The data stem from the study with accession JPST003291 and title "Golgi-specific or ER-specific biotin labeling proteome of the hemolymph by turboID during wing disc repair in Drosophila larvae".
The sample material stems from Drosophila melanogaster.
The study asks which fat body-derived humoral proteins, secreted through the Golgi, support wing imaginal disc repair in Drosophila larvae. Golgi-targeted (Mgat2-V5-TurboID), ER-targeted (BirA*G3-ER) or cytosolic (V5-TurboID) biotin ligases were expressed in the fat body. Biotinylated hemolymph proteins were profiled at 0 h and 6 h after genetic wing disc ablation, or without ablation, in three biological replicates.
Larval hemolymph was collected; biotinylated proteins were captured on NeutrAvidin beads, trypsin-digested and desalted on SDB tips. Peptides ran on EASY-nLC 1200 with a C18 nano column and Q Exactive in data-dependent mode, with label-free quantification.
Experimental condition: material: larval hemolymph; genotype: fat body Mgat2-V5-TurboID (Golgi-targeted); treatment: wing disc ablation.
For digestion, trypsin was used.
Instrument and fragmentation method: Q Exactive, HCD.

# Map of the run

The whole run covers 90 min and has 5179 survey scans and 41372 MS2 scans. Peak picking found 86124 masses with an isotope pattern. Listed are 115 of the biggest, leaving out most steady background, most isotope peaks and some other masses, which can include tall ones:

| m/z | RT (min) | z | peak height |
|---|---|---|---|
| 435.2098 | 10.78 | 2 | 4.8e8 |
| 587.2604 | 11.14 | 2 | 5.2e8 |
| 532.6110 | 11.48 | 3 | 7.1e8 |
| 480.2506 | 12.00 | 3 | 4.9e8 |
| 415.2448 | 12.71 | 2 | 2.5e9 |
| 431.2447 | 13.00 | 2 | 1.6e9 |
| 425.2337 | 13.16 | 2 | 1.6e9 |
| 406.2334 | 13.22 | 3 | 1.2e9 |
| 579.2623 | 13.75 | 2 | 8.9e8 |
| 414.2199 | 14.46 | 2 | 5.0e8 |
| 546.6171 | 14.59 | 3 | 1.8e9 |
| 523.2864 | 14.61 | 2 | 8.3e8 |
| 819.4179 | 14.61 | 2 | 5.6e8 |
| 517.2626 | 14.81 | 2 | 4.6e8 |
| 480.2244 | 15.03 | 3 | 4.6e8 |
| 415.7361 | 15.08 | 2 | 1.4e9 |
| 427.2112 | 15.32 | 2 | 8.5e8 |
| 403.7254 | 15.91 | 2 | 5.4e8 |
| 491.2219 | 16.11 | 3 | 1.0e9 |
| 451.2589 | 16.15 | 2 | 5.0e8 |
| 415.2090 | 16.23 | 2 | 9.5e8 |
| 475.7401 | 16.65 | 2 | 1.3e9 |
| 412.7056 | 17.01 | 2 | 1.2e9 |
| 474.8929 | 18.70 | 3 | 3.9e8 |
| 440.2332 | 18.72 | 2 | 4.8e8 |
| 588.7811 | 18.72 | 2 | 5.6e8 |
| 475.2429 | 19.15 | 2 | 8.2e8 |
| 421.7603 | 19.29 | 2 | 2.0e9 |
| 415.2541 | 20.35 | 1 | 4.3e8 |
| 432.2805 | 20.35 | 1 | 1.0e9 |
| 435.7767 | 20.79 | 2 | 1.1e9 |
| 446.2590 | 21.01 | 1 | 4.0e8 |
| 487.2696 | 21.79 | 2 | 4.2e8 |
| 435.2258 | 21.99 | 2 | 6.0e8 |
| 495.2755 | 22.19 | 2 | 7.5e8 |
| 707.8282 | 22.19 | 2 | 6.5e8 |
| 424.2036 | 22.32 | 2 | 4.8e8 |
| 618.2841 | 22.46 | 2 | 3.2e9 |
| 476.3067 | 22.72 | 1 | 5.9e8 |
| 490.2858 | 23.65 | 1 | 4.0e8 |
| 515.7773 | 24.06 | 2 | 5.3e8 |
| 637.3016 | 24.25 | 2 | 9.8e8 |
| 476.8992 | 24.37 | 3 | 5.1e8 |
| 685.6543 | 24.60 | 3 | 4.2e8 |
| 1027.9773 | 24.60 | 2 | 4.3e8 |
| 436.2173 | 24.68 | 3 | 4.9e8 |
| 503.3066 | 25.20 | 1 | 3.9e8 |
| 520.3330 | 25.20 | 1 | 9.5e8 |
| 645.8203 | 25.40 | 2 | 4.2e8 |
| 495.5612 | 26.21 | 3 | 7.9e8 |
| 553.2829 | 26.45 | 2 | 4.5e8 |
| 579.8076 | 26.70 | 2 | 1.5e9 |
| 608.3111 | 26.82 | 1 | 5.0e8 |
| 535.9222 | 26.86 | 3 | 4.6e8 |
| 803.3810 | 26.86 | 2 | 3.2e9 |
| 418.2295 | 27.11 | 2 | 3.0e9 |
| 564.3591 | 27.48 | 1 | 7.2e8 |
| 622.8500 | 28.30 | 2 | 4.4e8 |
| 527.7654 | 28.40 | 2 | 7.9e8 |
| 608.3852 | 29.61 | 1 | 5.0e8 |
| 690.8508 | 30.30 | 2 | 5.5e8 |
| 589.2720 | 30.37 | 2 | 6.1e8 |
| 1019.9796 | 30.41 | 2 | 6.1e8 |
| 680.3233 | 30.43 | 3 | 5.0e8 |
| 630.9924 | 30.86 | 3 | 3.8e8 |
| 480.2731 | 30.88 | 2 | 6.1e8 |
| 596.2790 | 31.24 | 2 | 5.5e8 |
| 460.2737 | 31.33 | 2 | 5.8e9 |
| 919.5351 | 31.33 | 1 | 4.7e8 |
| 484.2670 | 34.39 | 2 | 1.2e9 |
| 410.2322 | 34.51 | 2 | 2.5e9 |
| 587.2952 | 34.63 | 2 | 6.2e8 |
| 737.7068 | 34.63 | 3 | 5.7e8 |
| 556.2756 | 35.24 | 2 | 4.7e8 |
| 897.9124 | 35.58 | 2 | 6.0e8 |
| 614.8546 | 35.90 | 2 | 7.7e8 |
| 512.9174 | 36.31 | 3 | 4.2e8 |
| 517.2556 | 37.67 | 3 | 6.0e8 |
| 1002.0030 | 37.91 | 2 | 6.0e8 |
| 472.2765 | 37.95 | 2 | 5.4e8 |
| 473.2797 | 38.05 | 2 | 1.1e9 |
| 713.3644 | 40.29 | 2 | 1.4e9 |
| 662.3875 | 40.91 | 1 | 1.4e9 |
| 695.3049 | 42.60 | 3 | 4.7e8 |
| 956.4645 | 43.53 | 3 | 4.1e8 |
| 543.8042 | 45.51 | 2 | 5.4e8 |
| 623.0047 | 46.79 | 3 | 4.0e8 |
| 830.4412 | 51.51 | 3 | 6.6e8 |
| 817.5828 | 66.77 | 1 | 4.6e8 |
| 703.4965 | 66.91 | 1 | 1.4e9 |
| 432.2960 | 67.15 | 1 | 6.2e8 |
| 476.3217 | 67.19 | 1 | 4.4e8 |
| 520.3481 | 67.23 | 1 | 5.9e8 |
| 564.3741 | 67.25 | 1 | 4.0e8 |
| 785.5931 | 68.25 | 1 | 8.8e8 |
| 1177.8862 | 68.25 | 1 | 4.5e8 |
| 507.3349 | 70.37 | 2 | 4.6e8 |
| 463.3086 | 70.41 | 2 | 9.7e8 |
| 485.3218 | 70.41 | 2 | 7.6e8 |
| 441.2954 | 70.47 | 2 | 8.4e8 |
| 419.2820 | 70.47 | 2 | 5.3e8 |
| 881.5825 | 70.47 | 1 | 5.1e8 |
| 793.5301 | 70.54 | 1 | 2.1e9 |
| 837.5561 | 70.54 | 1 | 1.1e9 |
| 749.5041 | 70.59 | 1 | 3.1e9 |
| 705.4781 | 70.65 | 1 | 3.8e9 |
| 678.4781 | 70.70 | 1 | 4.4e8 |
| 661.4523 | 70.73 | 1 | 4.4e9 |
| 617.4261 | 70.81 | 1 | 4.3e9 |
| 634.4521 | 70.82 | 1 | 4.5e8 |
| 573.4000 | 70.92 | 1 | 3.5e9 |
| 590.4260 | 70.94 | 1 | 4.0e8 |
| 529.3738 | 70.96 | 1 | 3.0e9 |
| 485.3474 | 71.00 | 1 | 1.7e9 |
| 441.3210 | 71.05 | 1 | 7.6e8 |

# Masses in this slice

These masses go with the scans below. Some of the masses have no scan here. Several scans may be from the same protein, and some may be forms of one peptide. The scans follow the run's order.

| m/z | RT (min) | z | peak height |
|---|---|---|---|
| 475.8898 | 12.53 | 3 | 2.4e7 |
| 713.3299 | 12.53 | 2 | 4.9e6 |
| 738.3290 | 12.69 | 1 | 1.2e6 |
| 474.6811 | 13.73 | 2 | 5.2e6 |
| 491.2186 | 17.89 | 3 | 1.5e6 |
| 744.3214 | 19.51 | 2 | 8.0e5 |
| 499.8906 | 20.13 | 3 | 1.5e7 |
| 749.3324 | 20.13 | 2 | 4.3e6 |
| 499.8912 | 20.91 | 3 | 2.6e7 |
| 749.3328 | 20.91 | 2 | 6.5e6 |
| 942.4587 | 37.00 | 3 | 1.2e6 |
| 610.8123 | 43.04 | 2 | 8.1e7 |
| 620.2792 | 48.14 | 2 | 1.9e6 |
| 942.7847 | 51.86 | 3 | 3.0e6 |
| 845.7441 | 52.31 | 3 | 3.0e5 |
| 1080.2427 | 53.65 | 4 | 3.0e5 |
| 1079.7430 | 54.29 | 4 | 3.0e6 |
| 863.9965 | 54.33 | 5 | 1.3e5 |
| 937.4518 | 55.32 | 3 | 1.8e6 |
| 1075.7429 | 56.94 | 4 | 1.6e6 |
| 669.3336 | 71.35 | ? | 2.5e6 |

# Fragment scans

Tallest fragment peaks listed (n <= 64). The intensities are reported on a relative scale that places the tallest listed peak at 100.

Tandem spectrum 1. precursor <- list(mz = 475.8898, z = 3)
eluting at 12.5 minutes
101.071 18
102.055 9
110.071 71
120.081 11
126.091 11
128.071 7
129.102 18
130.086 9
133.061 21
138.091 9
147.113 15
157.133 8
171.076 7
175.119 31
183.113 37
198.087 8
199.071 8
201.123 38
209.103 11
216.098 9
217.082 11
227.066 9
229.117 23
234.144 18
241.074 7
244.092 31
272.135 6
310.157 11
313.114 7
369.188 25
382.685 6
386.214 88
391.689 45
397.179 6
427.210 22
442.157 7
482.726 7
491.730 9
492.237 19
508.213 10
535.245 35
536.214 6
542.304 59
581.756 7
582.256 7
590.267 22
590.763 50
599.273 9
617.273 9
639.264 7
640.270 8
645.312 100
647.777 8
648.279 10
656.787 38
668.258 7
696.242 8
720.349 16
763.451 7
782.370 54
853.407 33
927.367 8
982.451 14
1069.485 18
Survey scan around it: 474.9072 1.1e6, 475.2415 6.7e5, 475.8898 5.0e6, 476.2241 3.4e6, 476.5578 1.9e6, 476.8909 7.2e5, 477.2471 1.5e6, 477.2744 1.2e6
Annotated peaks: 175.119 [y1] | 386.214 [y3] | 542.304 [y5] | 645.312 [y6] | 782.370 [y7] | 391.689 [y7++] | 853.407 [y8] | 427.210 [y8++] | 982.451 [y9] | 491.730 [y9++] | 1069.485 [y10] | 535.245 [y10++] | 599.273 [y11++] | 656.787 [y12++] | 229.117 [b2] | 272.135 [y2-NH3] | 369.188 [y3-NH3] | 482.726 [y9-H2O++] | 590.267 [y11-H2O++] | 590.763 [y11-NH3++] | 647.777 [y12-H2O++] | 648.279 [y12-NH3++] | 617.273 [b12-H2O++] | 201.123 [a2] | 198.087 [int QS-H2O] | 199.071 [int SE-H2O] | 209.103 [int AH] | 216.098 [int QS] | 217.082 [int SE] | 241.074 [int HC] | 244.092 [int DQ] | 101.071 [Imm-Q] | 102.055 [Imm-E] | 110.071 [Imm-H]
Possible sequences: {"LDQSEAHCGVPNR": 0.90}
Source protein: Larval serum protein 2 (Lsp2, Q24388)

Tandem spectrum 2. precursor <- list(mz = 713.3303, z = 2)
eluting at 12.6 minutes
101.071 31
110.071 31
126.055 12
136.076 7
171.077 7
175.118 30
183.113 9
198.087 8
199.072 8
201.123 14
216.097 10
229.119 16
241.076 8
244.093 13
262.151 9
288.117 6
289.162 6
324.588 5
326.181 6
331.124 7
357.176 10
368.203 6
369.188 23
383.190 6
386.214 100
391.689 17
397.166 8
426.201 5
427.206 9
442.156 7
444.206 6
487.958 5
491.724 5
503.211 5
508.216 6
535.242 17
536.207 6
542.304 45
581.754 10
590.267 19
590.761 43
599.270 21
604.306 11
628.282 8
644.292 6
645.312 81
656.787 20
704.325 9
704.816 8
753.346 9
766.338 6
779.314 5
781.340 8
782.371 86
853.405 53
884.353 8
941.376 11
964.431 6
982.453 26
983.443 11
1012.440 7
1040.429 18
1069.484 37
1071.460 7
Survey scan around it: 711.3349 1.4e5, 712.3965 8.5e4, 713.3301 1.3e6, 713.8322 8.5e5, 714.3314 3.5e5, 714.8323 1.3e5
The same neutral mass as scan 1, in a different charge state and at about the same time. Recurring here: scan 1's y8, y8++, y9, y9++, y10, y10++, y11++ and y12++.
Annotated peaks: 175.118 [y1] | 289.162 [y2] | 386.214 [y3] | 542.304 [y5] | 645.312 [y6] | 782.371 [y7] | 391.689 [y7++] | 853.405 [y8] | 427.206 [y8++] | 982.453 [y9] | 491.724 [y9++] | 1069.484 [y10] | 535.242 [y10++] | 599.270 [y11++] | 656.787 [y12++] | 229.119 [b2] | 357.176 [b3] | 444.206 [b4] | 644.292 [b6] | 781.340 [b7] | 884.353 [b8] | 941.376 [b9] | 1040.429 [b10] | 368.203 [y3-H2O] | 369.188 [y3-NH3] | 628.282 [y6-NH3] | 964.431 [y9-H2O] | 590.267 [y11-H2O++] | 590.761 [y11-NH3++] | 426.201 [b4-H2O] | 201.123 [a2] | 753.346 [a7] | 704.325 [parent-H2O++] | 704.816 [parent-NH3++] | 198.087 [int QS-H2O] | 216.097 [int QS] | 241.076 [int HC] | 244.093 [int DQ] | 288.117 [int SEA] | 331.124 [int DQS] | 397.166 [int HCGV] | 101.071 [Imm-Q] | 110.071 [Imm-H]
Possible sequences: {"LDQSEAHCGVPNR": 0.90}
Source protein: Larval serum protein 2 (Lsp2, Q24388)

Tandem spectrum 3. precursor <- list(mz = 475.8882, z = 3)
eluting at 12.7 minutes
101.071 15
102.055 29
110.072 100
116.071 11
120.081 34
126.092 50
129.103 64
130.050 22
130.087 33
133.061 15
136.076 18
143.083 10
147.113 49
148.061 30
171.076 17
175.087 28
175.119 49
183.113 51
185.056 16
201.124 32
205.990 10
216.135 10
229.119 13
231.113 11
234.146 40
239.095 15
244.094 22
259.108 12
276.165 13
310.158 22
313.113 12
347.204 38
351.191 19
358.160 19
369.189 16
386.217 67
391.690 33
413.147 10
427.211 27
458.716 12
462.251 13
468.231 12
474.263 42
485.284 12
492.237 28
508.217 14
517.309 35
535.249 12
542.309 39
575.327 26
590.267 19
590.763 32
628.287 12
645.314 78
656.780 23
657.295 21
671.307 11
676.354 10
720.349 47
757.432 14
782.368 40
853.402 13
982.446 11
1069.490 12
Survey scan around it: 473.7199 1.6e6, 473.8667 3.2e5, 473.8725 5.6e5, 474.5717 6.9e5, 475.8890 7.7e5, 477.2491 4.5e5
Same neutral mass as scan 2, at another charge and at about the same time. Recurring here: that scan's y7, y7++, y8, y8++, y9, y10, y10++ and y12++.
Annotated peaks: 175.119 [y1] | 386.217 [y3] | 485.284 [y4] | 542.309 [y5] | 645.314 [y6] | 782.368 [y7] | 391.690 [y7++] | 853.402 [y8] | 427.211 [y8++] | 982.446 [y9] | 1069.490 [y10] | 535.249 [y10++] | 656.780 [y12++] | 229.119 [b2] | 369.189 [y3-NH3] | 628.287 [y6-NH3] | 590.267 [y11-H2O++] | 590.763 [y11-NH3++] | 201.124 [a2] | 101.071 [Imm-Q] | 102.055 [Imm-E] | 110.072 [Imm-H]
Possible sequences: {"LDQSEAHCGVPNR": 0.90}
Source protein: Larval serum protein 2 (Lsp2, Q24388)

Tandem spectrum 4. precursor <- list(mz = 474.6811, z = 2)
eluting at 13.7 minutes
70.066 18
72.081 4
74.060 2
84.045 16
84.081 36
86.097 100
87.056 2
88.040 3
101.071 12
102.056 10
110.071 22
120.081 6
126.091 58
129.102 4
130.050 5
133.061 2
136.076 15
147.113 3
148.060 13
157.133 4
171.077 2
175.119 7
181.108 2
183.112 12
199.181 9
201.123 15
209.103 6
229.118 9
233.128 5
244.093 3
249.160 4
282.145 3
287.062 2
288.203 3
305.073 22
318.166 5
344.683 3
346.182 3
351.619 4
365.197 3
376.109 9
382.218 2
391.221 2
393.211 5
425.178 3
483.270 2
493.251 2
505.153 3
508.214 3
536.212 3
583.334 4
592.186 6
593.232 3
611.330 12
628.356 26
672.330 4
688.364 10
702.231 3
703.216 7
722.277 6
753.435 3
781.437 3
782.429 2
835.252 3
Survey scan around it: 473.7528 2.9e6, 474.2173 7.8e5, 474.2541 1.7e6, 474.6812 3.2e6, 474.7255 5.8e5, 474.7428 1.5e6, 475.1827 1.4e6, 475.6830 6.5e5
Compared with scan 3, the neutral mass is about 477.30 Da lighter. Shared peaks include scan 3's b2. Shifted by that mass: that scan's y7 to 305.073 (y2 here), y8 to 376.109 (y3 here), y9 to 505.153 (y4 here), y10 to 592.186 (y5 here).
Annotated peaks: 305.073 [y2] | 376.109 [y3] | 505.153 [y4] | 592.186 [y5] | 229.118 [b2] | 287.062 [y2-H2O] | 702.231 [y6-H2O] | 703.216 [y6-NH3] | 351.619 [y6-H2O++] | 201.123 [a2] | 425.178 [int SEAH] | 84.045 [Imm-E-H2O] | 86.097 [Imm-L/I] | 88.040 [Imm-D] | 101.071 [Imm-Q] | 102.056 [Imm-E] | 110.071 [Imm-H]
Possible sequences: {"LDQSEAHC[+45.9877]": 0.90}
Source protein: Larval serum protein 2 (Lsp2, Q24388)

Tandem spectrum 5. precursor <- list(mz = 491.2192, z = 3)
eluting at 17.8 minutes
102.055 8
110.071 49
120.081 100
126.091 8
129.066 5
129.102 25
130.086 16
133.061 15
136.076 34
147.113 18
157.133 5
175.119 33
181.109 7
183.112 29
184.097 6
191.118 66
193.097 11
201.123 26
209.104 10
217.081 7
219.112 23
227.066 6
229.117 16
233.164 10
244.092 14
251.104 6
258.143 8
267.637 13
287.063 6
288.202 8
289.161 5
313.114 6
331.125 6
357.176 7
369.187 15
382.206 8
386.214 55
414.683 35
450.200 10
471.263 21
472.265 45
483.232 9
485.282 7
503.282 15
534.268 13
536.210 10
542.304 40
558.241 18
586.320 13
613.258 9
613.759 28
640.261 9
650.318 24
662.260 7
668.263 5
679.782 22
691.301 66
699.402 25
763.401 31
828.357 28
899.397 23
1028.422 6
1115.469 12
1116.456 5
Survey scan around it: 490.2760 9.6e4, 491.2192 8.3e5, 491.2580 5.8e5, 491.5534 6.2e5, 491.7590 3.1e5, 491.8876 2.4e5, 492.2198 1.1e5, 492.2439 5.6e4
Relative to scan 1, this peptide measures about 45.99 Da heavier. The peaks in common include scan 1's b2, y1, y3 and y5. Shifted by that mass, divided by the ion's charge: scan 1's y6 to 691.301, y7 to 828.357, y7++ to 414.683, y8 to 899.397, y8++ to 450.200.
Annotated peaks: 175.119 [y1] | 289.161 [y2] | 386.214 [y3] | 485.282 [y4] | 542.304 [y5] | 691.301 [y6] | 828.357 [y7] | 414.683 [y7++] | 899.397 [y8] | 450.200 [y8++] | 1115.469 [y10] | 558.241 [y10++] | 679.782 [y12++] | 229.117 [b2] | 357.176 [b3] | 369.187 [y3-NH3] | 613.258 [y11-H2O++] | 613.759 [y11-NH3++] | 640.261 [b12-H2O++] | 201.123 [a2] | 181.109 [int AH-CO] | 209.104 [int AH] | 217.081 [int SE] | 244.092 [int DQ] | 287.063 [int HC[+45.9877]] | 313.114 [int DQS-H2O] | 331.125 [int DQS] | 102.055 [Imm-E] | 110.071 [Imm-H]
Possible sequences: {"LDQSEAHC[+45.9877]GVPNR": 0.90}
Source protein: Larval serum protein 2 (Lsp2, Q24388)

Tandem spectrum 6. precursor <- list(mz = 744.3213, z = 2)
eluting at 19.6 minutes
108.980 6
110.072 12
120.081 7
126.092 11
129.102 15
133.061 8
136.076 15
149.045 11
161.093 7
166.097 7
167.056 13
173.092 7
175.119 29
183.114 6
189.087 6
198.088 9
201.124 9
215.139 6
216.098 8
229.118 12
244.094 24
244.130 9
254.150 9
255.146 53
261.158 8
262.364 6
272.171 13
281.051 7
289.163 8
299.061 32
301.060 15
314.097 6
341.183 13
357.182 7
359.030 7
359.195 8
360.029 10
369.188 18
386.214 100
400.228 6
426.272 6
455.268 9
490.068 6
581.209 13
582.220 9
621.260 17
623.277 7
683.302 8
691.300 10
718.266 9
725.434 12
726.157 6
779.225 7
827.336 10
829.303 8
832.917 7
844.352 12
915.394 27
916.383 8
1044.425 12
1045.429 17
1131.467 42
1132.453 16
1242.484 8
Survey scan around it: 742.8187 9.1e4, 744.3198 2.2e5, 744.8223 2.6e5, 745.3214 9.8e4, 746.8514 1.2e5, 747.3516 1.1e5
Annotated peaks: 175.119 [y1] | 289.163 [y2] | 386.214 [y3] | 691.300 [y6] | 844.352 [y7] | 915.394 [y8] | 1044.425 [y9] | 1131.467 [y10] | 229.118 [b2] | 357.182 [b3] | 369.188 [y3-NH3] | 827.336 [y7-NH3] | 1242.484 [y11-NH3] | 621.260 [y11-H2O++] | 201.124 [a2] | 254.150 [int GVP] | 110.072 [Imm-H]
Possible sequences: {"LDQSEAH[+15.9949]C[+45.9877]GVPNR": 0.40}
Source protein: Larval serum protein 2 (Lsp2, Q24388), if the peptide is right

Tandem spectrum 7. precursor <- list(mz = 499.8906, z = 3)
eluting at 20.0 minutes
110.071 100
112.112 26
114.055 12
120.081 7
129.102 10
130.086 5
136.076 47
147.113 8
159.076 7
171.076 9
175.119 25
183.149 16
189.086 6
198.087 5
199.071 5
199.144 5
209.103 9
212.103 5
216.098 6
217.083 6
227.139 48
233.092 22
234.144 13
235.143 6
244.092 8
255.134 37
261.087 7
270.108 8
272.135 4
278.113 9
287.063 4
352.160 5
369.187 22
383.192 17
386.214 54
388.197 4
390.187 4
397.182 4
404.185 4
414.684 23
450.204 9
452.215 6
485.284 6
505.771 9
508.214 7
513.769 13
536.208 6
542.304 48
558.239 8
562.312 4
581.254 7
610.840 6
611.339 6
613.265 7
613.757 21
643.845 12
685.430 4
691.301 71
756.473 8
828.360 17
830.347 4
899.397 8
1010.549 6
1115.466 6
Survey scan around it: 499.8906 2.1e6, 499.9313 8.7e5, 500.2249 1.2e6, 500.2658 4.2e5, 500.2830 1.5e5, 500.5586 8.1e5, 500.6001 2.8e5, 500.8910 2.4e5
Annotated peaks: 175.119 [y1] | 386.214 [y3] | 485.284 [y4] | 542.304 [y5] | 691.301 [y6] | 828.360 [y7] | 414.684 [y7++] | 899.397 [y8] | 450.204 [y8++] | 1115.466 [y10] | 558.239 [y10++] | 255.134 [b2] | 383.192 [b3] | 404.185 [b7++] | 272.135 [y2-NH3] | 369.187 [y3-NH3] | 613.265 [y11-H2O++] | 613.757 [y11-NH3++] | 452.215 [b4-H2O] | 581.254 [b5-H2O] | 112.112 [a1] | 227.139 [a2] | 189.086 [int SE-CO] | 198.087 [int QS-H2O] | 199.071 [int SE-H2O] | 209.103 [int AH] | 212.103 [int PN] | 216.098 [int QS] | 217.083 [int SE] | 244.092 [int DQ] | 287.063 [int HC[+45.9877]] | 110.071 [Imm-H]
Possible sequences: {"[+26.0157]-LDQSEAHC[+45.9877]GVPNR": 0.40}
Source protein: Larval serum protein 2 (Lsp2, Q24388), if the peptide is right

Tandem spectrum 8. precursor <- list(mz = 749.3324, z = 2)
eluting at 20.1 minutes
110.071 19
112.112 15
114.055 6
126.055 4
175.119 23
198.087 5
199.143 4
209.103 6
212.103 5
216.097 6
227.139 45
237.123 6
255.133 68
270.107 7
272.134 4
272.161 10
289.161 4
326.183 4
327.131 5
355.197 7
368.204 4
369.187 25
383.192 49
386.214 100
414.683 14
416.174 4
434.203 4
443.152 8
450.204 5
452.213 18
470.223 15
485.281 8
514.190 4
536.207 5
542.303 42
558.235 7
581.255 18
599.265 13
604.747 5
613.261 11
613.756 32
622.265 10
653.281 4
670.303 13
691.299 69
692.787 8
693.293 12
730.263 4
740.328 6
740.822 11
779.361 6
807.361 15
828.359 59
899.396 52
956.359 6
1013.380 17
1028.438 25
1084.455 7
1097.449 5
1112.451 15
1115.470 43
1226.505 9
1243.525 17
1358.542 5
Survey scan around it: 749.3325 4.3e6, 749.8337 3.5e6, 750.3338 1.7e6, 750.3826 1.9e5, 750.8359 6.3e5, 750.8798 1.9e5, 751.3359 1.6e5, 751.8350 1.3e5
Annotated peaks: 175.119 [y1] | 289.161 [y2] | 386.214 [y3] | 485.281 [y4] | 542.303 [y5] | 691.299 [y6] | 828.359 [y7] | 414.683 [y7++] | 899.396 [y8] | 450.204 [y8++] | 1028.438 [y9] | 1115.470 [y10] | 558.235 [y10++] | 1243.525 [y11] | 622.265 [y11++] | 255.133 [b2] | 383.192 [b3] | 470.223 [b4] | 599.265 [b5] | 670.303 [b6] | 807.361 [b7] | 956.359 [b8] | 1013.380 [b9] | 1112.451 [b10] | 272.134 [y2-NH3] | 368.204 [y3-H2O] | 369.187 [y3-NH3] | 1097.449 [y10-H2O] | 1226.505 [y11-NH3] | 613.261 [y11-H2O++] | 613.756 [y11-NH3++] | 237.123 [b2-H2O] | 452.213 [b4-H2O] | 581.255 [b5-H2O] | 653.281 [b6-NH3] | 112.112 [a1] | 227.139 [a2] | 355.197 [a3] | 779.361 [a7] | 1084.455 [a10] | 740.328 [parent-H2O++] | 740.822 [parent-NH3++] | 198.087 [int QS-H2O] | 209.103 [int AH] | 212.103 [int PN] | 216.097 [int QS] | 416.174 [int QSEA] | 443.152 [int HC[+45.9877]GV] | 110.071 [Imm-H]
Possible sequences: {"[+26.0157]-LDQSEAHC[+45.9877]GVPNR": 0.40}
Source protein: Larval serum protein 2 (Lsp2, Q24388), if the peptide is right

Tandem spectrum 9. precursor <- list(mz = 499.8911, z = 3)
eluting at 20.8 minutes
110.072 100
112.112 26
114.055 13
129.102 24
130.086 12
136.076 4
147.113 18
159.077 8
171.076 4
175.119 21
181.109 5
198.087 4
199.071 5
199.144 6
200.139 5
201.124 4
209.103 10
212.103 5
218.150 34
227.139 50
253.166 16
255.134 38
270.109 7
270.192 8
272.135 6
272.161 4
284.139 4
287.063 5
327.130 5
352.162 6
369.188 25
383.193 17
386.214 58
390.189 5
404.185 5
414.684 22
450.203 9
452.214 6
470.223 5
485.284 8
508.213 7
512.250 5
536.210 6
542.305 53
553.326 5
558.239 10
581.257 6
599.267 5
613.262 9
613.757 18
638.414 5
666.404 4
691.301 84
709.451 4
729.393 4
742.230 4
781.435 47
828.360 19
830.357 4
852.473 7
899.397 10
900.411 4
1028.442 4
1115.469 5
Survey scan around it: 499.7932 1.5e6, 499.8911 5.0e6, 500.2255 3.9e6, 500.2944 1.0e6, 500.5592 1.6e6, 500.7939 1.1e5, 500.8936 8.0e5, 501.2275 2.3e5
Annotated peaks: 175.119 [y1] | 386.214 [y3] | 485.284 [y4] | 542.305 [y5] | 691.301 [y6] | 828.360 [y7] | 414.684 [y7++] | 899.397 [y8] | 450.203 [y8++] | 1028.442 [y9] | 1115.469 [y10] | 558.239 [y10++] | 255.134 [b2] | 383.193 [b3] | 470.223 [b4] | 599.267 [b5] | 404.185 [b7++] | 272.135 [y2-NH3] | 369.188 [y3-NH3] | 613.262 [y11-H2O++] | 613.757 [y11-NH3++] | 452.214 [b4-H2O] | 581.257 [b5-H2O] | 112.112 [a1] | 227.139 [a2] | 181.109 [int AH-CO] | 209.103 [int AH] | 212.103 [int PN] | 287.063 [int HC[+45.9877]] | 110.072 [Imm-H]
Possible sequences: {"[+26.0157]-LDQSEAHC[+45.9877]GVPNR": 0.40}
Source protein: Larval serum protein 2 (Lsp2, Q24388), if the peptide is right

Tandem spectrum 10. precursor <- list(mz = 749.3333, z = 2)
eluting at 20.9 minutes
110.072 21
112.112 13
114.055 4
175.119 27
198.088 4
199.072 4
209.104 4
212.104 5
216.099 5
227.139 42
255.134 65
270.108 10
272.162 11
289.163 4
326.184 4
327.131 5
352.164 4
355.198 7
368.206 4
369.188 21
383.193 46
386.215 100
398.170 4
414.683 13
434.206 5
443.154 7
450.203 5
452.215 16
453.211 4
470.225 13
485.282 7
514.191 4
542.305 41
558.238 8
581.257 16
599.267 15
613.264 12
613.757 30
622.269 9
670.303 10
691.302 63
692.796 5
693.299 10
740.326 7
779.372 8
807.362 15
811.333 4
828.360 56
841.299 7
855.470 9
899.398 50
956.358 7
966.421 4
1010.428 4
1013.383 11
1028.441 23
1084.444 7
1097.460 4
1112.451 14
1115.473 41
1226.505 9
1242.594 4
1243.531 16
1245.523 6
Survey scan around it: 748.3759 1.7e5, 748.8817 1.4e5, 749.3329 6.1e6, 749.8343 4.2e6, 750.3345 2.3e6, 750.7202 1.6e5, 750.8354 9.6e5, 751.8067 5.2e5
Annotated peaks: 175.119 [y1] | 289.163 [y2] | 386.215 [y3] | 485.282 [y4] | 542.305 [y5] | 691.302 [y6] | 828.360 [y7] | 414.683 [y7++] | 899.398 [y8] | 450.203 [y8++] | 1028.441 [y9] | 1115.473 [y10] | 558.238 [y10++] | 1243.531 [y11] | 622.269 [y11++] | 255.134 [b2] | 383.193 [b3] | 470.225 [b4] | 599.267 [b5] | 670.303 [b6] | 807.362 [b7] | 956.358 [b8] | 1013.383 [b9] | 1112.451 [b10] | 368.206 [y3-H2O] | 369.188 [y3-NH3] | 811.333 [y7-NH3] | 1010.428 [y9-H2O] | 1097.460 [y10-H2O] | 1226.505 [y11-NH3] | 613.264 [y11-H2O++] | 613.757 [y11-NH3++] | 452.215 [b4-H2O] | 581.257 [b5-H2O] | 112.112 [a1] | 227.139 [a2] | 355.198 [a3] | 779.372 [a7] | 740.326 [parent-H2O++] | 198.088 [int QS-H2O] | 209.104 [int AH] | 212.104 [int PN] | 216.099 [int QS] | 443.154 [int HC[+45.9877]GV] | 110.072 [Imm-H]
Possible sequences: {"[+26.0157]-LDQSEAHC[+45.9877]GVPNR": 0.40}
Source protein: Larval serum protein 2 (Lsp2, Q24388), if the peptide is right

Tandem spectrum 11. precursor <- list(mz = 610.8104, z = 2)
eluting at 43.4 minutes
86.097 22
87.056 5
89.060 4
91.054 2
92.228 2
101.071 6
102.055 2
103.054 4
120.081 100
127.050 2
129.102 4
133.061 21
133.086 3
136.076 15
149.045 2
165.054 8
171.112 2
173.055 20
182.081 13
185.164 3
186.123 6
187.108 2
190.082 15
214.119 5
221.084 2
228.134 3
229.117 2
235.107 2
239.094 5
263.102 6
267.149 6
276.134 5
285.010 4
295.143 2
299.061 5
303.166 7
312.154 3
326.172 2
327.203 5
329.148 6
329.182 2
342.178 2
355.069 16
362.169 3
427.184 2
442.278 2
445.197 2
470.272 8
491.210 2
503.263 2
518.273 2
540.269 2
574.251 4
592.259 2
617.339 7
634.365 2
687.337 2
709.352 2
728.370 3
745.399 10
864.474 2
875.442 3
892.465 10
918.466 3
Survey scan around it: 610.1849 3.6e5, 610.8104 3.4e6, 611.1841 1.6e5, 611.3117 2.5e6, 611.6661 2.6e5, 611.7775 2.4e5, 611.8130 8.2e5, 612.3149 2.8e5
Annotated peaks: 182.081 [y1] | 329.148 [y2] | 186.123 [b2] | 470.272 [b5] | 617.339 [b6] | 745.399 [b7] | 892.465 [b8] | 728.370 [b7-NH3] | 875.442 [b8-NH3] | 442.278 [a5] | 864.474 [a8] | 228.134 [int QV] | 267.149 [int FF-CO] | 276.134 [int FQ] | 295.143 [int FF] | 342.178 [int GGQV] | 503.263 [int QVFQ] | 101.071 [Imm-Q] | 120.081 [Imm-F] | 136.076 [Imm-Y]
Possible sequences: {"KGGQVFQFFY": 0.99}
Source protein: Larval serum protein 2 (Lsp2, Q24388)

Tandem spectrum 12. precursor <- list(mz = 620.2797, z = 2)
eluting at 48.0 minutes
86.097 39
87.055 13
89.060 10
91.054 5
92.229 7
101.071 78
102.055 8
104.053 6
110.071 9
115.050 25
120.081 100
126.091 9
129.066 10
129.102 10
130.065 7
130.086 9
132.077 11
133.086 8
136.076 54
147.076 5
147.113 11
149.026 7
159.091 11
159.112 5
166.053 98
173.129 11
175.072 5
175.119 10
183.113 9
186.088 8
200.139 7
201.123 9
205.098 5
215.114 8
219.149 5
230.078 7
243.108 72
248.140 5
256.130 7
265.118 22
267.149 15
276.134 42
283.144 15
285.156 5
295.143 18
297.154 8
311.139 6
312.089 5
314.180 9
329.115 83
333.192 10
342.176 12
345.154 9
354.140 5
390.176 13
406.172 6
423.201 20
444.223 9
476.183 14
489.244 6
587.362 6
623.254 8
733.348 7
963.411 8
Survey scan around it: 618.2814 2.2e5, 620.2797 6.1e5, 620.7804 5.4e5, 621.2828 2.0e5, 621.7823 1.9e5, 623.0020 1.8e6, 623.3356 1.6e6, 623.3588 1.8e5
Annotated peaks: 166.053 [y1] | 329.115 [y2] | 476.183 [y3] | 623.254 [y4] | 115.050 [b2] | 243.108 [b3] | 342.176 [b4] | 489.244 [b5] | 102.055 [y1-CH4SO] | 265.118 [y2-CH4SO] | 87.055 [a2] | 215.114 [a3] | 314.180 [a4] | 186.088 [int GQ] | 248.140 [int FQ-CO] | 267.149 [int FF-CO] | 276.134 [int FQ] | 283.144 [int FY-CO] | 285.156 [int GQV] | 295.143 [int FF] | 311.139 [int FY] | 423.201 [int FQF] | 101.071 [Imm-Q] | 104.053 [Imm-M] | 120.081 [Imm-F] | 136.076 [Imm-Y]
Possible sequences: {"GGQVFQFFYM(ox)": 0.99}
Source protein: Larval serum protein 2 (Lsp2, Q24388)

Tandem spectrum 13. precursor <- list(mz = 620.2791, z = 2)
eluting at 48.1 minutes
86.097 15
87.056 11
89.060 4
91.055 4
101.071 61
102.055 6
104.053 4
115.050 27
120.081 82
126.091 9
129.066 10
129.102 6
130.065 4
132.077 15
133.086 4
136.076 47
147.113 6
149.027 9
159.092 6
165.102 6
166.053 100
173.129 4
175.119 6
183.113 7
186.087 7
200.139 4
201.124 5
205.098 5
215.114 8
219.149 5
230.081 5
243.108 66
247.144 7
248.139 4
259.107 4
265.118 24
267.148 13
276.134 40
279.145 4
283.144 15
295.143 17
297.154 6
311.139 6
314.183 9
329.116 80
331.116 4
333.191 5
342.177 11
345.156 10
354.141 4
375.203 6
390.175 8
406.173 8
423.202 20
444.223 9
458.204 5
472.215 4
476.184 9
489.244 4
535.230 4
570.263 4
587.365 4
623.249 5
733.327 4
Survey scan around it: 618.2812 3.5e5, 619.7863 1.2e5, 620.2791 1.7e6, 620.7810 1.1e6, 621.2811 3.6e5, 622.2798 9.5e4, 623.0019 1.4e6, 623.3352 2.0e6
Same precursor as scan 12 and at about the same time. Shared peaks include scan 12's b2, b3, b4, b5, y1, y2, y3 and y4.
Annotated peaks: 166.053 [y1] | 329.116 [y2] | 476.184 [y3] | 623.249 [y4] | 115.050 [b2] | 243.108 [b3] | 342.177 [b4] | 489.244 [b5] | 102.055 [y1-CH4SO] | 265.118 [y2-CH4SO] | 472.215 [b5-NH3] | 87.056 [a2] | 215.114 [a3] | 314.183 [a4] | 186.087 [int GQ] | 219.149 [int VF-CO] | 247.144 [int VF] | 248.139 [int FQ-CO] | 267.148 [int FF-CO] | 276.134 [int FQ] | 283.144 [int FY-CO] | 295.143 [int FF] | 311.139 [int FY] | 375.203 [int QVF] | 423.202 [int FQF] | 458.204 [int FFY] | 101.071 [Imm-Q] | 104.053 [Imm-M] | 120.081 [Imm-F] | 136.076 [Imm-Y]
Possible sequences: {"GGQVFQFFYM(ox)": 0.99}
Source protein: Larval serum protein 2 (Lsp2, Q24388)

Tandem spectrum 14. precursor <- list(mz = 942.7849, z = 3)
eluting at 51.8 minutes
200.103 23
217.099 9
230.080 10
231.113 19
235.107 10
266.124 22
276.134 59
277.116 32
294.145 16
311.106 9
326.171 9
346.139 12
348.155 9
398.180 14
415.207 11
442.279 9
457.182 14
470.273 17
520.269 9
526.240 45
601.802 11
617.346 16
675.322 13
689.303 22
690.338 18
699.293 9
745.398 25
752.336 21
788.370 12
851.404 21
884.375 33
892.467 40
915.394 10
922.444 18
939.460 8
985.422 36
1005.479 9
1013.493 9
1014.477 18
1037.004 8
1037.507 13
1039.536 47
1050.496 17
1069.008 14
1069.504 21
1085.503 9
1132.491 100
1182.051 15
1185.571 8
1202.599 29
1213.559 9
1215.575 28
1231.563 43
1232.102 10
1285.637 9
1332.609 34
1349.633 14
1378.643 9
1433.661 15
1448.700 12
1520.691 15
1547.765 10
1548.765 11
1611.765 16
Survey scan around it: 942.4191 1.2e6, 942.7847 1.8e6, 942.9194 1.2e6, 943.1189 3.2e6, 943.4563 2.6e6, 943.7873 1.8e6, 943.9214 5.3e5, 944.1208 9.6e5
Against scan 11, the neutral mass is about 1605.73 Da heavier. The peaks in common include that scan's b5, b6, b7 and b8.
Annotated peaks: 294.145 [y2] | 1215.575 [y10] | 1378.643 [y11] | 470.273 [b5] | 617.346 [b6] | 745.398 [b7] | 892.467 [b8] | 1039.536 [b9] | 520.269 [b9++] | 1202.599 [b10] | 601.802 [b10++] | 1349.633 [b11] | 675.322 [b11++] | 1448.700 [b12] | 1611.765 [b13] | 1069.008 [b17++] | 1182.051 [b19++] | 276.134 [y2-H2O] | 277.116 [y2-NH3] | 348.155 [y3-NH3] | 1185.571 [b10-NH3] | 1285.637 [b11-CH4SO] | 1332.609 [b11-NH3] | 1547.765 [b13-CH4SO] | 442.279 [a5] | 326.171 [int PEV] | 398.180 [int PYH] | 526.240 [int PYHQ] | 752.336 [int PYHQPE] | 1069.504 [b17++ iso1] | 1548.765 [b13-CH4SO iso1]
Possible sequences: {"KGGQVFQFFYM(ox)VYPYHQPEVAQF": 0.99}
Source protein: Larval serum protein 2 (Lsp2, Q24388)

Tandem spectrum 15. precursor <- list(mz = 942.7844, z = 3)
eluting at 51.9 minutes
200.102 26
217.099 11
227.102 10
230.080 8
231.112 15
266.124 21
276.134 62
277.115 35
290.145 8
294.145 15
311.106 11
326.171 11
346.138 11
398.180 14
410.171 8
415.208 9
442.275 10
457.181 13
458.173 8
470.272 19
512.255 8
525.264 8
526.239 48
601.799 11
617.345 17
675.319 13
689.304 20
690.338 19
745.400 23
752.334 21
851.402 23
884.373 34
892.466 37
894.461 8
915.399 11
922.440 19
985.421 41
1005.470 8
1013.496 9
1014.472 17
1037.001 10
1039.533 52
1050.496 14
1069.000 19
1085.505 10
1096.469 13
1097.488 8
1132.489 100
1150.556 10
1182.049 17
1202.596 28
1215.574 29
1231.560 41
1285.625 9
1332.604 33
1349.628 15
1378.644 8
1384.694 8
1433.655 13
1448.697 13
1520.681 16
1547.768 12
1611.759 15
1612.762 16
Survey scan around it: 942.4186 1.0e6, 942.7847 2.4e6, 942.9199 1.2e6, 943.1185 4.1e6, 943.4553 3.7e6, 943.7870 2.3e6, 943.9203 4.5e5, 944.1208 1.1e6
Same precursor as scan 14 and at about the same time. The peaks in common include scan 14's b11++, b12, b13, b17++, b19++, y2, y10 and y11.
Annotated peaks: 294.145 [y2] | 690.338 [y6] | 1215.574 [y10] | 1378.644 [y11] | 470.272 [b5] | 617.345 [b6] | 745.400 [b7] | 892.466 [b8] | 1039.533 [b9] | 1202.596 [b10] | 601.799 [b10++] | 1349.628 [b11] | 675.319 [b11++] | 1448.697 [b12] | 1611.759 [b13] | 1069.000 [b17++] | 1182.049 [b19++] | 276.134 [y2-H2O] | 277.115 [y2-NH3] | 1285.625 [b11-CH4SO] | 1332.604 [b11-NH3] | 1384.694 [b12-CH4SO] | 1547.768 [b13-CH4SO] | 442.275 [a5] | 326.171 [int PEV] | 398.180 [int PYH] | 410.171 [int YM(ox)V] | 458.173 [int FYM(ox)] | 525.264 [int PEVAQ] | 526.239 [int PYHQ] | 752.334 [int PYHQPE] | 1612.762 [b13 iso1]
Possible sequences: {"KGGQVFQFFYM(ox)VYPYHQPEVAQF": 0.99}
Source protein: Larval serum protein 2 (Lsp2, Q24388)

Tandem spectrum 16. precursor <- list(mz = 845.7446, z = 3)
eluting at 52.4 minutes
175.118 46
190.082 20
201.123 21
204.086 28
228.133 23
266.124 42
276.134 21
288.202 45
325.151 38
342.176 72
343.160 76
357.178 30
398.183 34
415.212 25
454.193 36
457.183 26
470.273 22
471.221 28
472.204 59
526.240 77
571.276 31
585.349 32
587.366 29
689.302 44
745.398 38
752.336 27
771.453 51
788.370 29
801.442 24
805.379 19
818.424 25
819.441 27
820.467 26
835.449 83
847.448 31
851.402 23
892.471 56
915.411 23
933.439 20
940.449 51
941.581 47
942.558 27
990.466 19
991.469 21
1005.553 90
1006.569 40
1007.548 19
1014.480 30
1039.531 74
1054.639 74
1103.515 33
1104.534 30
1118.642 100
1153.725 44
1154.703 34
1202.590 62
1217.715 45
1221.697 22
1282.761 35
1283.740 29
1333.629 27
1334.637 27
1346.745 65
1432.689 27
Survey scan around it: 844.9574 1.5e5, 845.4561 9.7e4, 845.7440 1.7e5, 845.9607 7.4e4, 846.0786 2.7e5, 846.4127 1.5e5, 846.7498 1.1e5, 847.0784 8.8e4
Compared with scan 11, the neutral mass is about 1314.61 Da heavier. Shared peaks include scan 11's b5, b7 and b8.
Annotated peaks: 415.212 [y4] | 940.449 [y8] | 1103.515 [y9] | 470.273 [b5] | 745.398 [b7] | 892.471 [b8] | 1039.531 [b9] | 1202.590 [b10] | 1333.629 [b11] | 1432.689 [b12] | 1334.637 [b11 iso1]
Possible sequences: {"KGGQVFQFFYMVYPYHQPEVA": 0.90}
Source protein: Larval serum protein 2 (Lsp2, Q24388)

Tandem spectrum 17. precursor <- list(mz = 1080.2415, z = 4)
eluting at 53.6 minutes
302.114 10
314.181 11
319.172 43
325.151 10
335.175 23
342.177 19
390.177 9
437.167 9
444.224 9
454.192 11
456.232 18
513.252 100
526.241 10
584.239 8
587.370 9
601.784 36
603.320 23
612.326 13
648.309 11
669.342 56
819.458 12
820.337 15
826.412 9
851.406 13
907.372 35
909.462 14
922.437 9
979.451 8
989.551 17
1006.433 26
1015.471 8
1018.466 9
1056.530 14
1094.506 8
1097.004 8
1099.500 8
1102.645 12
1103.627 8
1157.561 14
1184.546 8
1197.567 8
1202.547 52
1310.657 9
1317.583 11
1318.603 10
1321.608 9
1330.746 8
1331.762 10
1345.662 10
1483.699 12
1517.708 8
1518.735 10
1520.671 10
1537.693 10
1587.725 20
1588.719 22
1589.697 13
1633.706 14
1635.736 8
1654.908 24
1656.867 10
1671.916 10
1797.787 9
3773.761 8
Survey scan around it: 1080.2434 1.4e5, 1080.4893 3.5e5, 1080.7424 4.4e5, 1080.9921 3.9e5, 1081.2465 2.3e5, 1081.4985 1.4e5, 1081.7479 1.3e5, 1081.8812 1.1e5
Annotated peaks: 319.172 [y3] | 456.232 [y4] | 513.252 [y5] | 612.326 [y6] | 669.342 [y7] | 335.175 [y7++] | 820.337 [y8] | 907.372 [y9] | 454.192 [y9++] | 1006.433 [y10] | 1202.547 [y12] | 601.784 [y12++] | 1317.583 [y13] | 342.177 [b4] | 1184.546 [y12-H2O] | 325.151 [b4-NH3] | 314.181 [a4] | 437.167 [int TGYD] | 526.241 [int PYHQ]
Possible sequences: {"GGQVFQFFYM[+15.9949]VYPYHQPEVAQFTGYDPVVSC[+47.9847]GVGHGSR": 0.40}
Source protein: Larval serum protein 2 (Lsp2, Q24388), if the peptide is right

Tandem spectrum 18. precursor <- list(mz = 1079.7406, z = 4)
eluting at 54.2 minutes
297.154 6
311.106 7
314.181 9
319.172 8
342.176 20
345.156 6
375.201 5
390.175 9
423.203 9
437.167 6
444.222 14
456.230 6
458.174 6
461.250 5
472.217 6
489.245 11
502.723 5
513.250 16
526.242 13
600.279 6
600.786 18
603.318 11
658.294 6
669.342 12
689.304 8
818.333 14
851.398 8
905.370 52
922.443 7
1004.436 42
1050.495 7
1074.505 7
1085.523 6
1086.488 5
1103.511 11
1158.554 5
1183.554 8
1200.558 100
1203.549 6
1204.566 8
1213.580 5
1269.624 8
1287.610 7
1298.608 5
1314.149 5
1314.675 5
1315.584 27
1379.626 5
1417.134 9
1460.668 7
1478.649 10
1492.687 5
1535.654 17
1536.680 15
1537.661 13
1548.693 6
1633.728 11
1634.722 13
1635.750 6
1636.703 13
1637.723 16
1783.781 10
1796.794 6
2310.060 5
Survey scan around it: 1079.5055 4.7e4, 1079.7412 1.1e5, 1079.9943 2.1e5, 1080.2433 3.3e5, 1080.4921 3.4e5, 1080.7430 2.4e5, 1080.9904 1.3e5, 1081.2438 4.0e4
Annotated peaks: 319.172 [y3] | 456.230 [y4] | 513.250 [y5] | 669.342 [y7] | 818.333 [y8] | 905.370 [y9] | 1004.436 [y10] | 502.723 [y10++] | 1103.511 [y11] | 1200.558 [y12] | 600.786 [y12++] | 1315.584 [y13] | 658.294 [y13++] | 1478.649 [y14] | 1535.654 [y15] | 1636.703 [y16] | 1783.781 [y17] | 1417.134 [y26++] | 342.176 [b4] | 489.245 [b5] | 1074.505 [b9] | 1086.488 [y11-NH3] | 472.217 [b5-NH3] | 600.279 [b6-NH3] | 314.181 [a4] | 461.250 [a5] | 311.106 [int YM[+15.9949]] | 375.201 [int QVF] | 423.203 [int FQF] | 437.167 [int TGYD] | 458.174 [int FYM[+15.9949]] | 526.242 [int PYHQ]
Possible sequences: {"GGQVFQFFYM[+15.9949]VYPYHQPEVAQFTGYDPVVSC[+45.9877]GVGHGSR": 0.90}
Source protein: Larval serum protein 2 (Lsp2, Q24388)

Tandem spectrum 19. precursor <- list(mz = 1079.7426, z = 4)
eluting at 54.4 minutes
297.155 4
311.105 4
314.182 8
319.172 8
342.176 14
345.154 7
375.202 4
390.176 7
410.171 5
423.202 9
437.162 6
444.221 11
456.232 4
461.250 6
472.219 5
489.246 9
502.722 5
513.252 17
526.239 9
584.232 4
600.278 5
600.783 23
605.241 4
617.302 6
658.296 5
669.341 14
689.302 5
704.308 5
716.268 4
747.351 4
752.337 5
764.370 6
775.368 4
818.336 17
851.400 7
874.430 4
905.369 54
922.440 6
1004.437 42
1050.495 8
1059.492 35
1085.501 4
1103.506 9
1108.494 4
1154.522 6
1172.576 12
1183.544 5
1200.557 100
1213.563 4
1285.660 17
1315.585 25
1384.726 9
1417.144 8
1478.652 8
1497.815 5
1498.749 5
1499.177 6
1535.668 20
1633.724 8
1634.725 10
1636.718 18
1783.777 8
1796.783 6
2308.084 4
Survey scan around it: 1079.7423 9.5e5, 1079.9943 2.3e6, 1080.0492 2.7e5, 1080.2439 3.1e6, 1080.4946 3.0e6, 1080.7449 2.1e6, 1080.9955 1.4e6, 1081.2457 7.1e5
The same precursor as scan 18 and at about the same time. Shared peaks include scan 18's y12++, y13, y13++, y14, y15, y16, y17 and y26++.
Annotated peaks: 319.172 [y3] | 456.232 [y4] | 513.252 [y5] | 669.341 [y7] | 818.336 [y8] | 905.369 [y9] | 1004.437 [y10] | 502.722 [y10++] | 1103.506 [y11] | 1200.557 [y12] | 600.783 [y12++] | 1315.585 [y13] | 658.296 [y13++] | 1478.652 [y14] | 1535.668 [y15] | 1636.718 [y16] | 1783.777 [y17] | 1154.522 [y22++] | 1417.144 [y26++] | 342.176 [b4] | 489.246 [b5] | 617.302 [b6] | 764.370 [b7] | 1085.501 [y11-H2O] | 472.219 [b5-NH3] | 600.278 [b6-NH3] | 747.351 [b7-NH3] | 314.182 [a4] | 461.250 [a5] | 311.105 [int YM[+15.9949]] | 375.202 [int QVF] | 410.171 [int YM[+15.9949]V] | 423.202 [int FQF] | 437.162 [int TGYD] | 526.239 [int PYHQ] | 605.241 [int FFYM[+15.9949]] | 752.337 [int PYHQPE]
Possible sequences: {"GGQVFQFFYM[+15.9949]VYPYHQPEVAQFTGYDPVVSC[+45.9877]GVGHGSR": 0.90}
Source protein: Larval serum protein 2 (Lsp2, Q24388)

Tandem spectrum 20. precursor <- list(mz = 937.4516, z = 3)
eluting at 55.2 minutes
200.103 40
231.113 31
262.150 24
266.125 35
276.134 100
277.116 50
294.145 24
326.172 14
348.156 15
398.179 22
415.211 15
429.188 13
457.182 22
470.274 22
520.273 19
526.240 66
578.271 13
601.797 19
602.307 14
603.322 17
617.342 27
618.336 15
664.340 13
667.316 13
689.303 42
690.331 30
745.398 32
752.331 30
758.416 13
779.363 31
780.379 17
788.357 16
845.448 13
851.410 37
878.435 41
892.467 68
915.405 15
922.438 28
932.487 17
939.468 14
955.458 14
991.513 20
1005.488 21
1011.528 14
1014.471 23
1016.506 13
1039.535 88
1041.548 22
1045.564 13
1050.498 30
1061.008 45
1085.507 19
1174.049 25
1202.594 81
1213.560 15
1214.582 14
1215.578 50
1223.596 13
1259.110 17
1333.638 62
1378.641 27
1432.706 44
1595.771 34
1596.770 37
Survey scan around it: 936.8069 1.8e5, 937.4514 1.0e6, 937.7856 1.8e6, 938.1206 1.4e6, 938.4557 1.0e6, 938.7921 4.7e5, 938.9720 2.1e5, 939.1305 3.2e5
Relative to scan 15, the neutral mass is about 16.00 Da lighter. Recurring here: that scan's b7, b8, b9, b10, b10++, y2, y10 and y11. Shifted by that mass, divided by the ion's charge: scan 15's b11 to 1333.638, b11++ to 667.316, b12 to 1432.706, b13 to 1595.771, b17++ to 1061.008.
Annotated peaks: 294.145 [y2] | 955.458 [y8] | 1215.578 [y10] | 1378.641 [y11] | 470.274 [b5] | 617.342 [b6] | 745.398 [b7] | 892.467 [b8] | 1039.535 [b9] | 520.273 [b9++] | 1202.594 [b10] | 601.797 [b10++] | 1333.638 [b11] | 667.316 [b11++] | 1432.706 [b12] | 1595.771 [b13] | 1061.008 [b17++] | 1174.049 [b19++] | 1223.596 [b20++] | 1259.110 [b21++] | 276.134 [y2-H2O] | 277.116 [y2-NH3] | 348.156 [y3-NH3] | 1214.582 [b20-H2O++] | 200.103 [int AQ] | 266.125 [int HQ] | 326.172 [int PEV] | 398.179 [int PYH] | 429.188 [int YHQ] | 526.240 [int PYHQ] | 752.331 [int PYHQPE] | 1596.770 [b13 iso1]
Possible sequences: {"KGGQVFQFFYMVYPYHQPEVAQF": 0.99}
Source protein: Larval serum protein 2 (Lsp2, Q24388)

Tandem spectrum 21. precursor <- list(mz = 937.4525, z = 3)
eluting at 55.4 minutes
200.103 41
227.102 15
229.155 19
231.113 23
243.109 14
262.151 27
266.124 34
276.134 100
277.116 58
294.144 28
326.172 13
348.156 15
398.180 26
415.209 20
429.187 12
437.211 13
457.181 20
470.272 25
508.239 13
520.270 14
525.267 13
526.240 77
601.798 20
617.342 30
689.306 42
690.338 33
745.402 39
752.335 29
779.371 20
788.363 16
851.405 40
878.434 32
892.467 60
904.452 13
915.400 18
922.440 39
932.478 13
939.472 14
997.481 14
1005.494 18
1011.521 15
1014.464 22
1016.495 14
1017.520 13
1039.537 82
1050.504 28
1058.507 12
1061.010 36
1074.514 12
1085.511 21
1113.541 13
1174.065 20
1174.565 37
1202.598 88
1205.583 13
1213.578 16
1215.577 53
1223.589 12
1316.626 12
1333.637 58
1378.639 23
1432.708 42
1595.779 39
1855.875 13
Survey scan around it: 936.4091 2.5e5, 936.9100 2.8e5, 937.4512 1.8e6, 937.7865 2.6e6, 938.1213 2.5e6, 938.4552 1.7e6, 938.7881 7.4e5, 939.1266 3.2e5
The same precursor as scan 20 and at about the same time. The peaks in common include scan 20's b12, b13, b17++, b19++, b20++, y2, y10 and y11.
Annotated peaks: 294.144 [y2] | 690.338 [y6] | 1215.577 [y10] | 1378.639 [y11] | 470.272 [b5] | 617.342 [b6] | 745.402 [b7] | 892.467 [b8] | 1039.537 [b9] | 520.270 [b9++] | 1202.598 [b10] | 601.798 [b10++] | 1333.637 [b11] | 1432.708 [b12] | 1595.779 [b13] | 1855.875 [b15] | 1061.010 [b17++] | 1174.065 [b19++] | 1223.589 [b20++] | 276.134 [y2-H2O] | 277.116 [y2-NH3] | 348.156 [y3-NH3] | 1316.626 [b11-NH3] | 200.103 [int AQ] | 227.102 [int PE] | 243.109 [int GGQ] | 266.124 [int HQ] | 326.172 [int PEV] | 398.180 [int PYH] | 429.187 [int YHQ] | 525.267 [int PEVAQ] | 526.240 [int PYHQ] | 752.335 [int PYHQPE] | 1174.565 [b19++ iso1]
Possible sequences: {"KGGQVFQFFYMVYPYHQPEVAQF": 0.99}
Source protein: Larval serum protein 2 (Lsp2, Q24388)

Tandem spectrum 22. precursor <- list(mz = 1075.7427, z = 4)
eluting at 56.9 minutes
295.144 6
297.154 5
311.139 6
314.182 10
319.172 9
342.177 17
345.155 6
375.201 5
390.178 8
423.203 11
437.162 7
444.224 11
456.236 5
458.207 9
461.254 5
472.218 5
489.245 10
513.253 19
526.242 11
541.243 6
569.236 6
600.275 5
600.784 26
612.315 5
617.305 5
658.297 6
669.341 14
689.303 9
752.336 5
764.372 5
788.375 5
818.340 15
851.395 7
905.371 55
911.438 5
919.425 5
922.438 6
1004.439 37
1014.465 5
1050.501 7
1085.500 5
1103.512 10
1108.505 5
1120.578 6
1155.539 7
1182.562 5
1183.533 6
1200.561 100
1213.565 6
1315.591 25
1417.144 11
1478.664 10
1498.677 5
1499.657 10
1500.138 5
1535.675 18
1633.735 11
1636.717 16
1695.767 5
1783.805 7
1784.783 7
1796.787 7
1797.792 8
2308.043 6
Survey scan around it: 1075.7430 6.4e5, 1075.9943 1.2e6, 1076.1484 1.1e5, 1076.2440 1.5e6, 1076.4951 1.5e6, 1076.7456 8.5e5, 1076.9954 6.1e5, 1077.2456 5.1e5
Compared with scan 18, the neutral mass is about 15.99 Da lighter. The peaks in common include that scan's y11, y12, y12++, y13, y13++, y15, y16 and y26++.
Annotated peaks: 319.172 [y3] | 456.236 [y4] | 513.253 [y5] | 612.315 [y6] | 669.341 [y7] | 818.340 [y8] | 905.371 [y9] | 1004.439 [y10] | 1103.512 [y11] | 1200.561 [y12] | 600.784 [y12++] | 1315.591 [y13] | 658.297 [y13++] | 1535.675 [y15] | 1636.717 [y16] | 2308.043 [y22] | 1417.144 [y26++] | 1498.677 [y27++] | 342.177 [b4] | 489.245 [b5] | 617.305 [b6] | 764.372 [b7] | 911.438 [b8] | 1085.500 [y11-H2O] | 1183.533 [y12-NH3] | 472.218 [b5-NH3] | 600.275 [b6-NH3] | 314.182 [a4] | 461.254 [a5] | 295.144 [int FF] | 311.139 [int FY] | 375.201 [int QVF] | 423.203 [int FQF] | 458.207 [int FFY] | 526.242 [int PYHQ] | 752.336 [int PYHQPE]
Possible sequences: {"GGQVFQFFYMVYPYHQPEVAQFTGYDPVVSC[+45.9877]GVGHGSR": 0.90}
Source protein: Larval serum protein 2 (Lsp2, Q24388)

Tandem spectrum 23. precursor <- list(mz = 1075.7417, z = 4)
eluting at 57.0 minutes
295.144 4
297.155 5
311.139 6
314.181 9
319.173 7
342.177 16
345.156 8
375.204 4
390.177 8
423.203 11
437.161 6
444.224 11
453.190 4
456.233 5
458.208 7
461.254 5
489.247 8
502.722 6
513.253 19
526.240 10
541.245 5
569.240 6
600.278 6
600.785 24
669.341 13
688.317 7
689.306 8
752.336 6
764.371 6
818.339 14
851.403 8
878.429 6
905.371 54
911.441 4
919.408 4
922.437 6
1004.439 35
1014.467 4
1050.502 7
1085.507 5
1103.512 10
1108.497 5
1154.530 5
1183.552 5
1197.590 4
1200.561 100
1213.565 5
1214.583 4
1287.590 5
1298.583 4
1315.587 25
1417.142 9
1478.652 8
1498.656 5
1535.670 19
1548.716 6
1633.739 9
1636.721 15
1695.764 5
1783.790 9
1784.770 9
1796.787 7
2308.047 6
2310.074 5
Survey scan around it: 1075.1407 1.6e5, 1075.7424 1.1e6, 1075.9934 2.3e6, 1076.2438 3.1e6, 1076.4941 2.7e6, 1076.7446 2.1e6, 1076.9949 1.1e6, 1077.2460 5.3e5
The same precursor as scan 22 and at about the same time. Shared peaks include scan 22's y11, y12, y12++, y13, y15, y16, y22 and y26++.
Annotated peaks: 319.173 [y3] | 456.233 [y4] | 513.253 [y5] | 669.341 [y7] | 818.339 [y8] | 905.371 [y9] | 453.190 [y9++] | 1004.439 [y10] | 502.722 [y10++] | 1103.512 [y11] | 1200.561 [y12] | 600.785 [y12++] | 1315.587 [y13] | 1478.652 [y14] | 1535.670 [y15] | 1636.721 [y16] | 1783.790 [y17] | 2308.047 [y22] | 1154.530 [y22++] | 1417.142 [y26++] | 342.177 [b4] | 489.247 [b5] | 764.371 [b7] | 911.441 [b8] | 1085.507 [y11-H2O] | 600.278 [b6-NH3] | 1287.590 [b11-NH3] | 314.181 [a4] | 461.254 [a5] | 295.144 [int FF] | 311.139 [int FY] | 375.204 [int QVF] | 423.203 [int FQF] | 458.208 [int FFY] | 526.240 [int PYHQ] | 541.245 [int FYMV] | 752.336 [int PYHQPE]
Possible sequences: {"GGQVFQFFYMVYPYHQPEVAQFTGYDPVVSC[+45.9877]GVGHGSR": 0.90}
Source protein: Larval serum protein 2 (Lsp2, Q24388)

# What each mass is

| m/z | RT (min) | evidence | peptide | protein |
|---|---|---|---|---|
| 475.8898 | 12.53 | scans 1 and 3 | LDQSEAHCGVPNR | Lsp2 |
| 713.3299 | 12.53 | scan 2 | LDQSEAHCGVPNR | Lsp2 |
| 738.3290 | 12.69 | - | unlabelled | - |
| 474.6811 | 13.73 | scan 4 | LDQSEAHC[+45.9877] | Lsp2 |
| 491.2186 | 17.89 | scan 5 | LDQSEAHC[+45.9877]GVPNR | Lsp2 |
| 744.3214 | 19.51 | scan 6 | LDQSEAH[+15.9949]C[+45.9877]GVPNR (only a guess) | Lsp2, if the peptide is right |
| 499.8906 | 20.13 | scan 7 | [+26.0157]-LDQSEAHC[+45.9877]GVPNR (only a guess) | Lsp2, if the peptide is right |
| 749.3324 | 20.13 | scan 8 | [+26.0157]-LDQSEAHC[+45.9877]GVPNR (only a guess) | Lsp2, if the peptide is right |
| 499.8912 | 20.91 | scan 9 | [+26.0157]-LDQSEAHC[+45.9877]GVPNR (only a guess) | Lsp2, if the peptide is right |
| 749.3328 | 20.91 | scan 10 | [+26.0157]-LDQSEAHC[+45.9877]GVPNR (only a guess) | Lsp2, if the peptide is right |
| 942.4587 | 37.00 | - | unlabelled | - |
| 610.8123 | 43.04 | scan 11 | KGGQVFQFFY | Lsp2 |
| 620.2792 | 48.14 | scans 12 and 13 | GGQVFQFFYM(ox) | Lsp2 |
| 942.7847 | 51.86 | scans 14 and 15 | KGGQVFQFFYM(ox)VYPYHQPEVAQF | Lsp2 |
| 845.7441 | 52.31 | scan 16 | KGGQVFQFFYMVYPYHQPEVA | Lsp2 |
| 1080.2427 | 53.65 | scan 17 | GGQVFQFFYM[+15.9949]VYPYHQPEVAQFTGYDPVVSC[+47.9847]GVGHGSR (only a guess) | Lsp2, if the peptide is right |
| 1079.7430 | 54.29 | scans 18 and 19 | GGQVFQFFYM[+15.9949]VYPYHQPEVAQFTGYDPVVSC[+45.9877]GVGHGSR | Lsp2 |
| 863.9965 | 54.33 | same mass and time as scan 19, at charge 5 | GGQVFQFFYM[+15.9949]VYPYHQPEVAQFTGYDPVVSC[+45.9877]GVGHGSR | Lsp2 |
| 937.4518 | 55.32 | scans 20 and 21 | KGGQVFQFFYMVYPYHQPEVAQF | Lsp2 |
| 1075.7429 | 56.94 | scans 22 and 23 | GGQVFQFFYMVYPYHQPEVAQFTGYDPVVSC[+45.9877]GVGHGSR | Lsp2 |
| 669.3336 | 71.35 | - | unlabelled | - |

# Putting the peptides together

- Scans 1, 2, 3, 4, 5, 11, 12, 13, 14, 15, 16, 18, 19, 20, 21, 22 and 23: 7 peptides of Larval serum protein 2 (Lsp2, Q24388). These scans cover residues 600-612 and 620-658 of its 701 residues. Scans 6, 7, 8, 9, 10 and 17 may belong here too.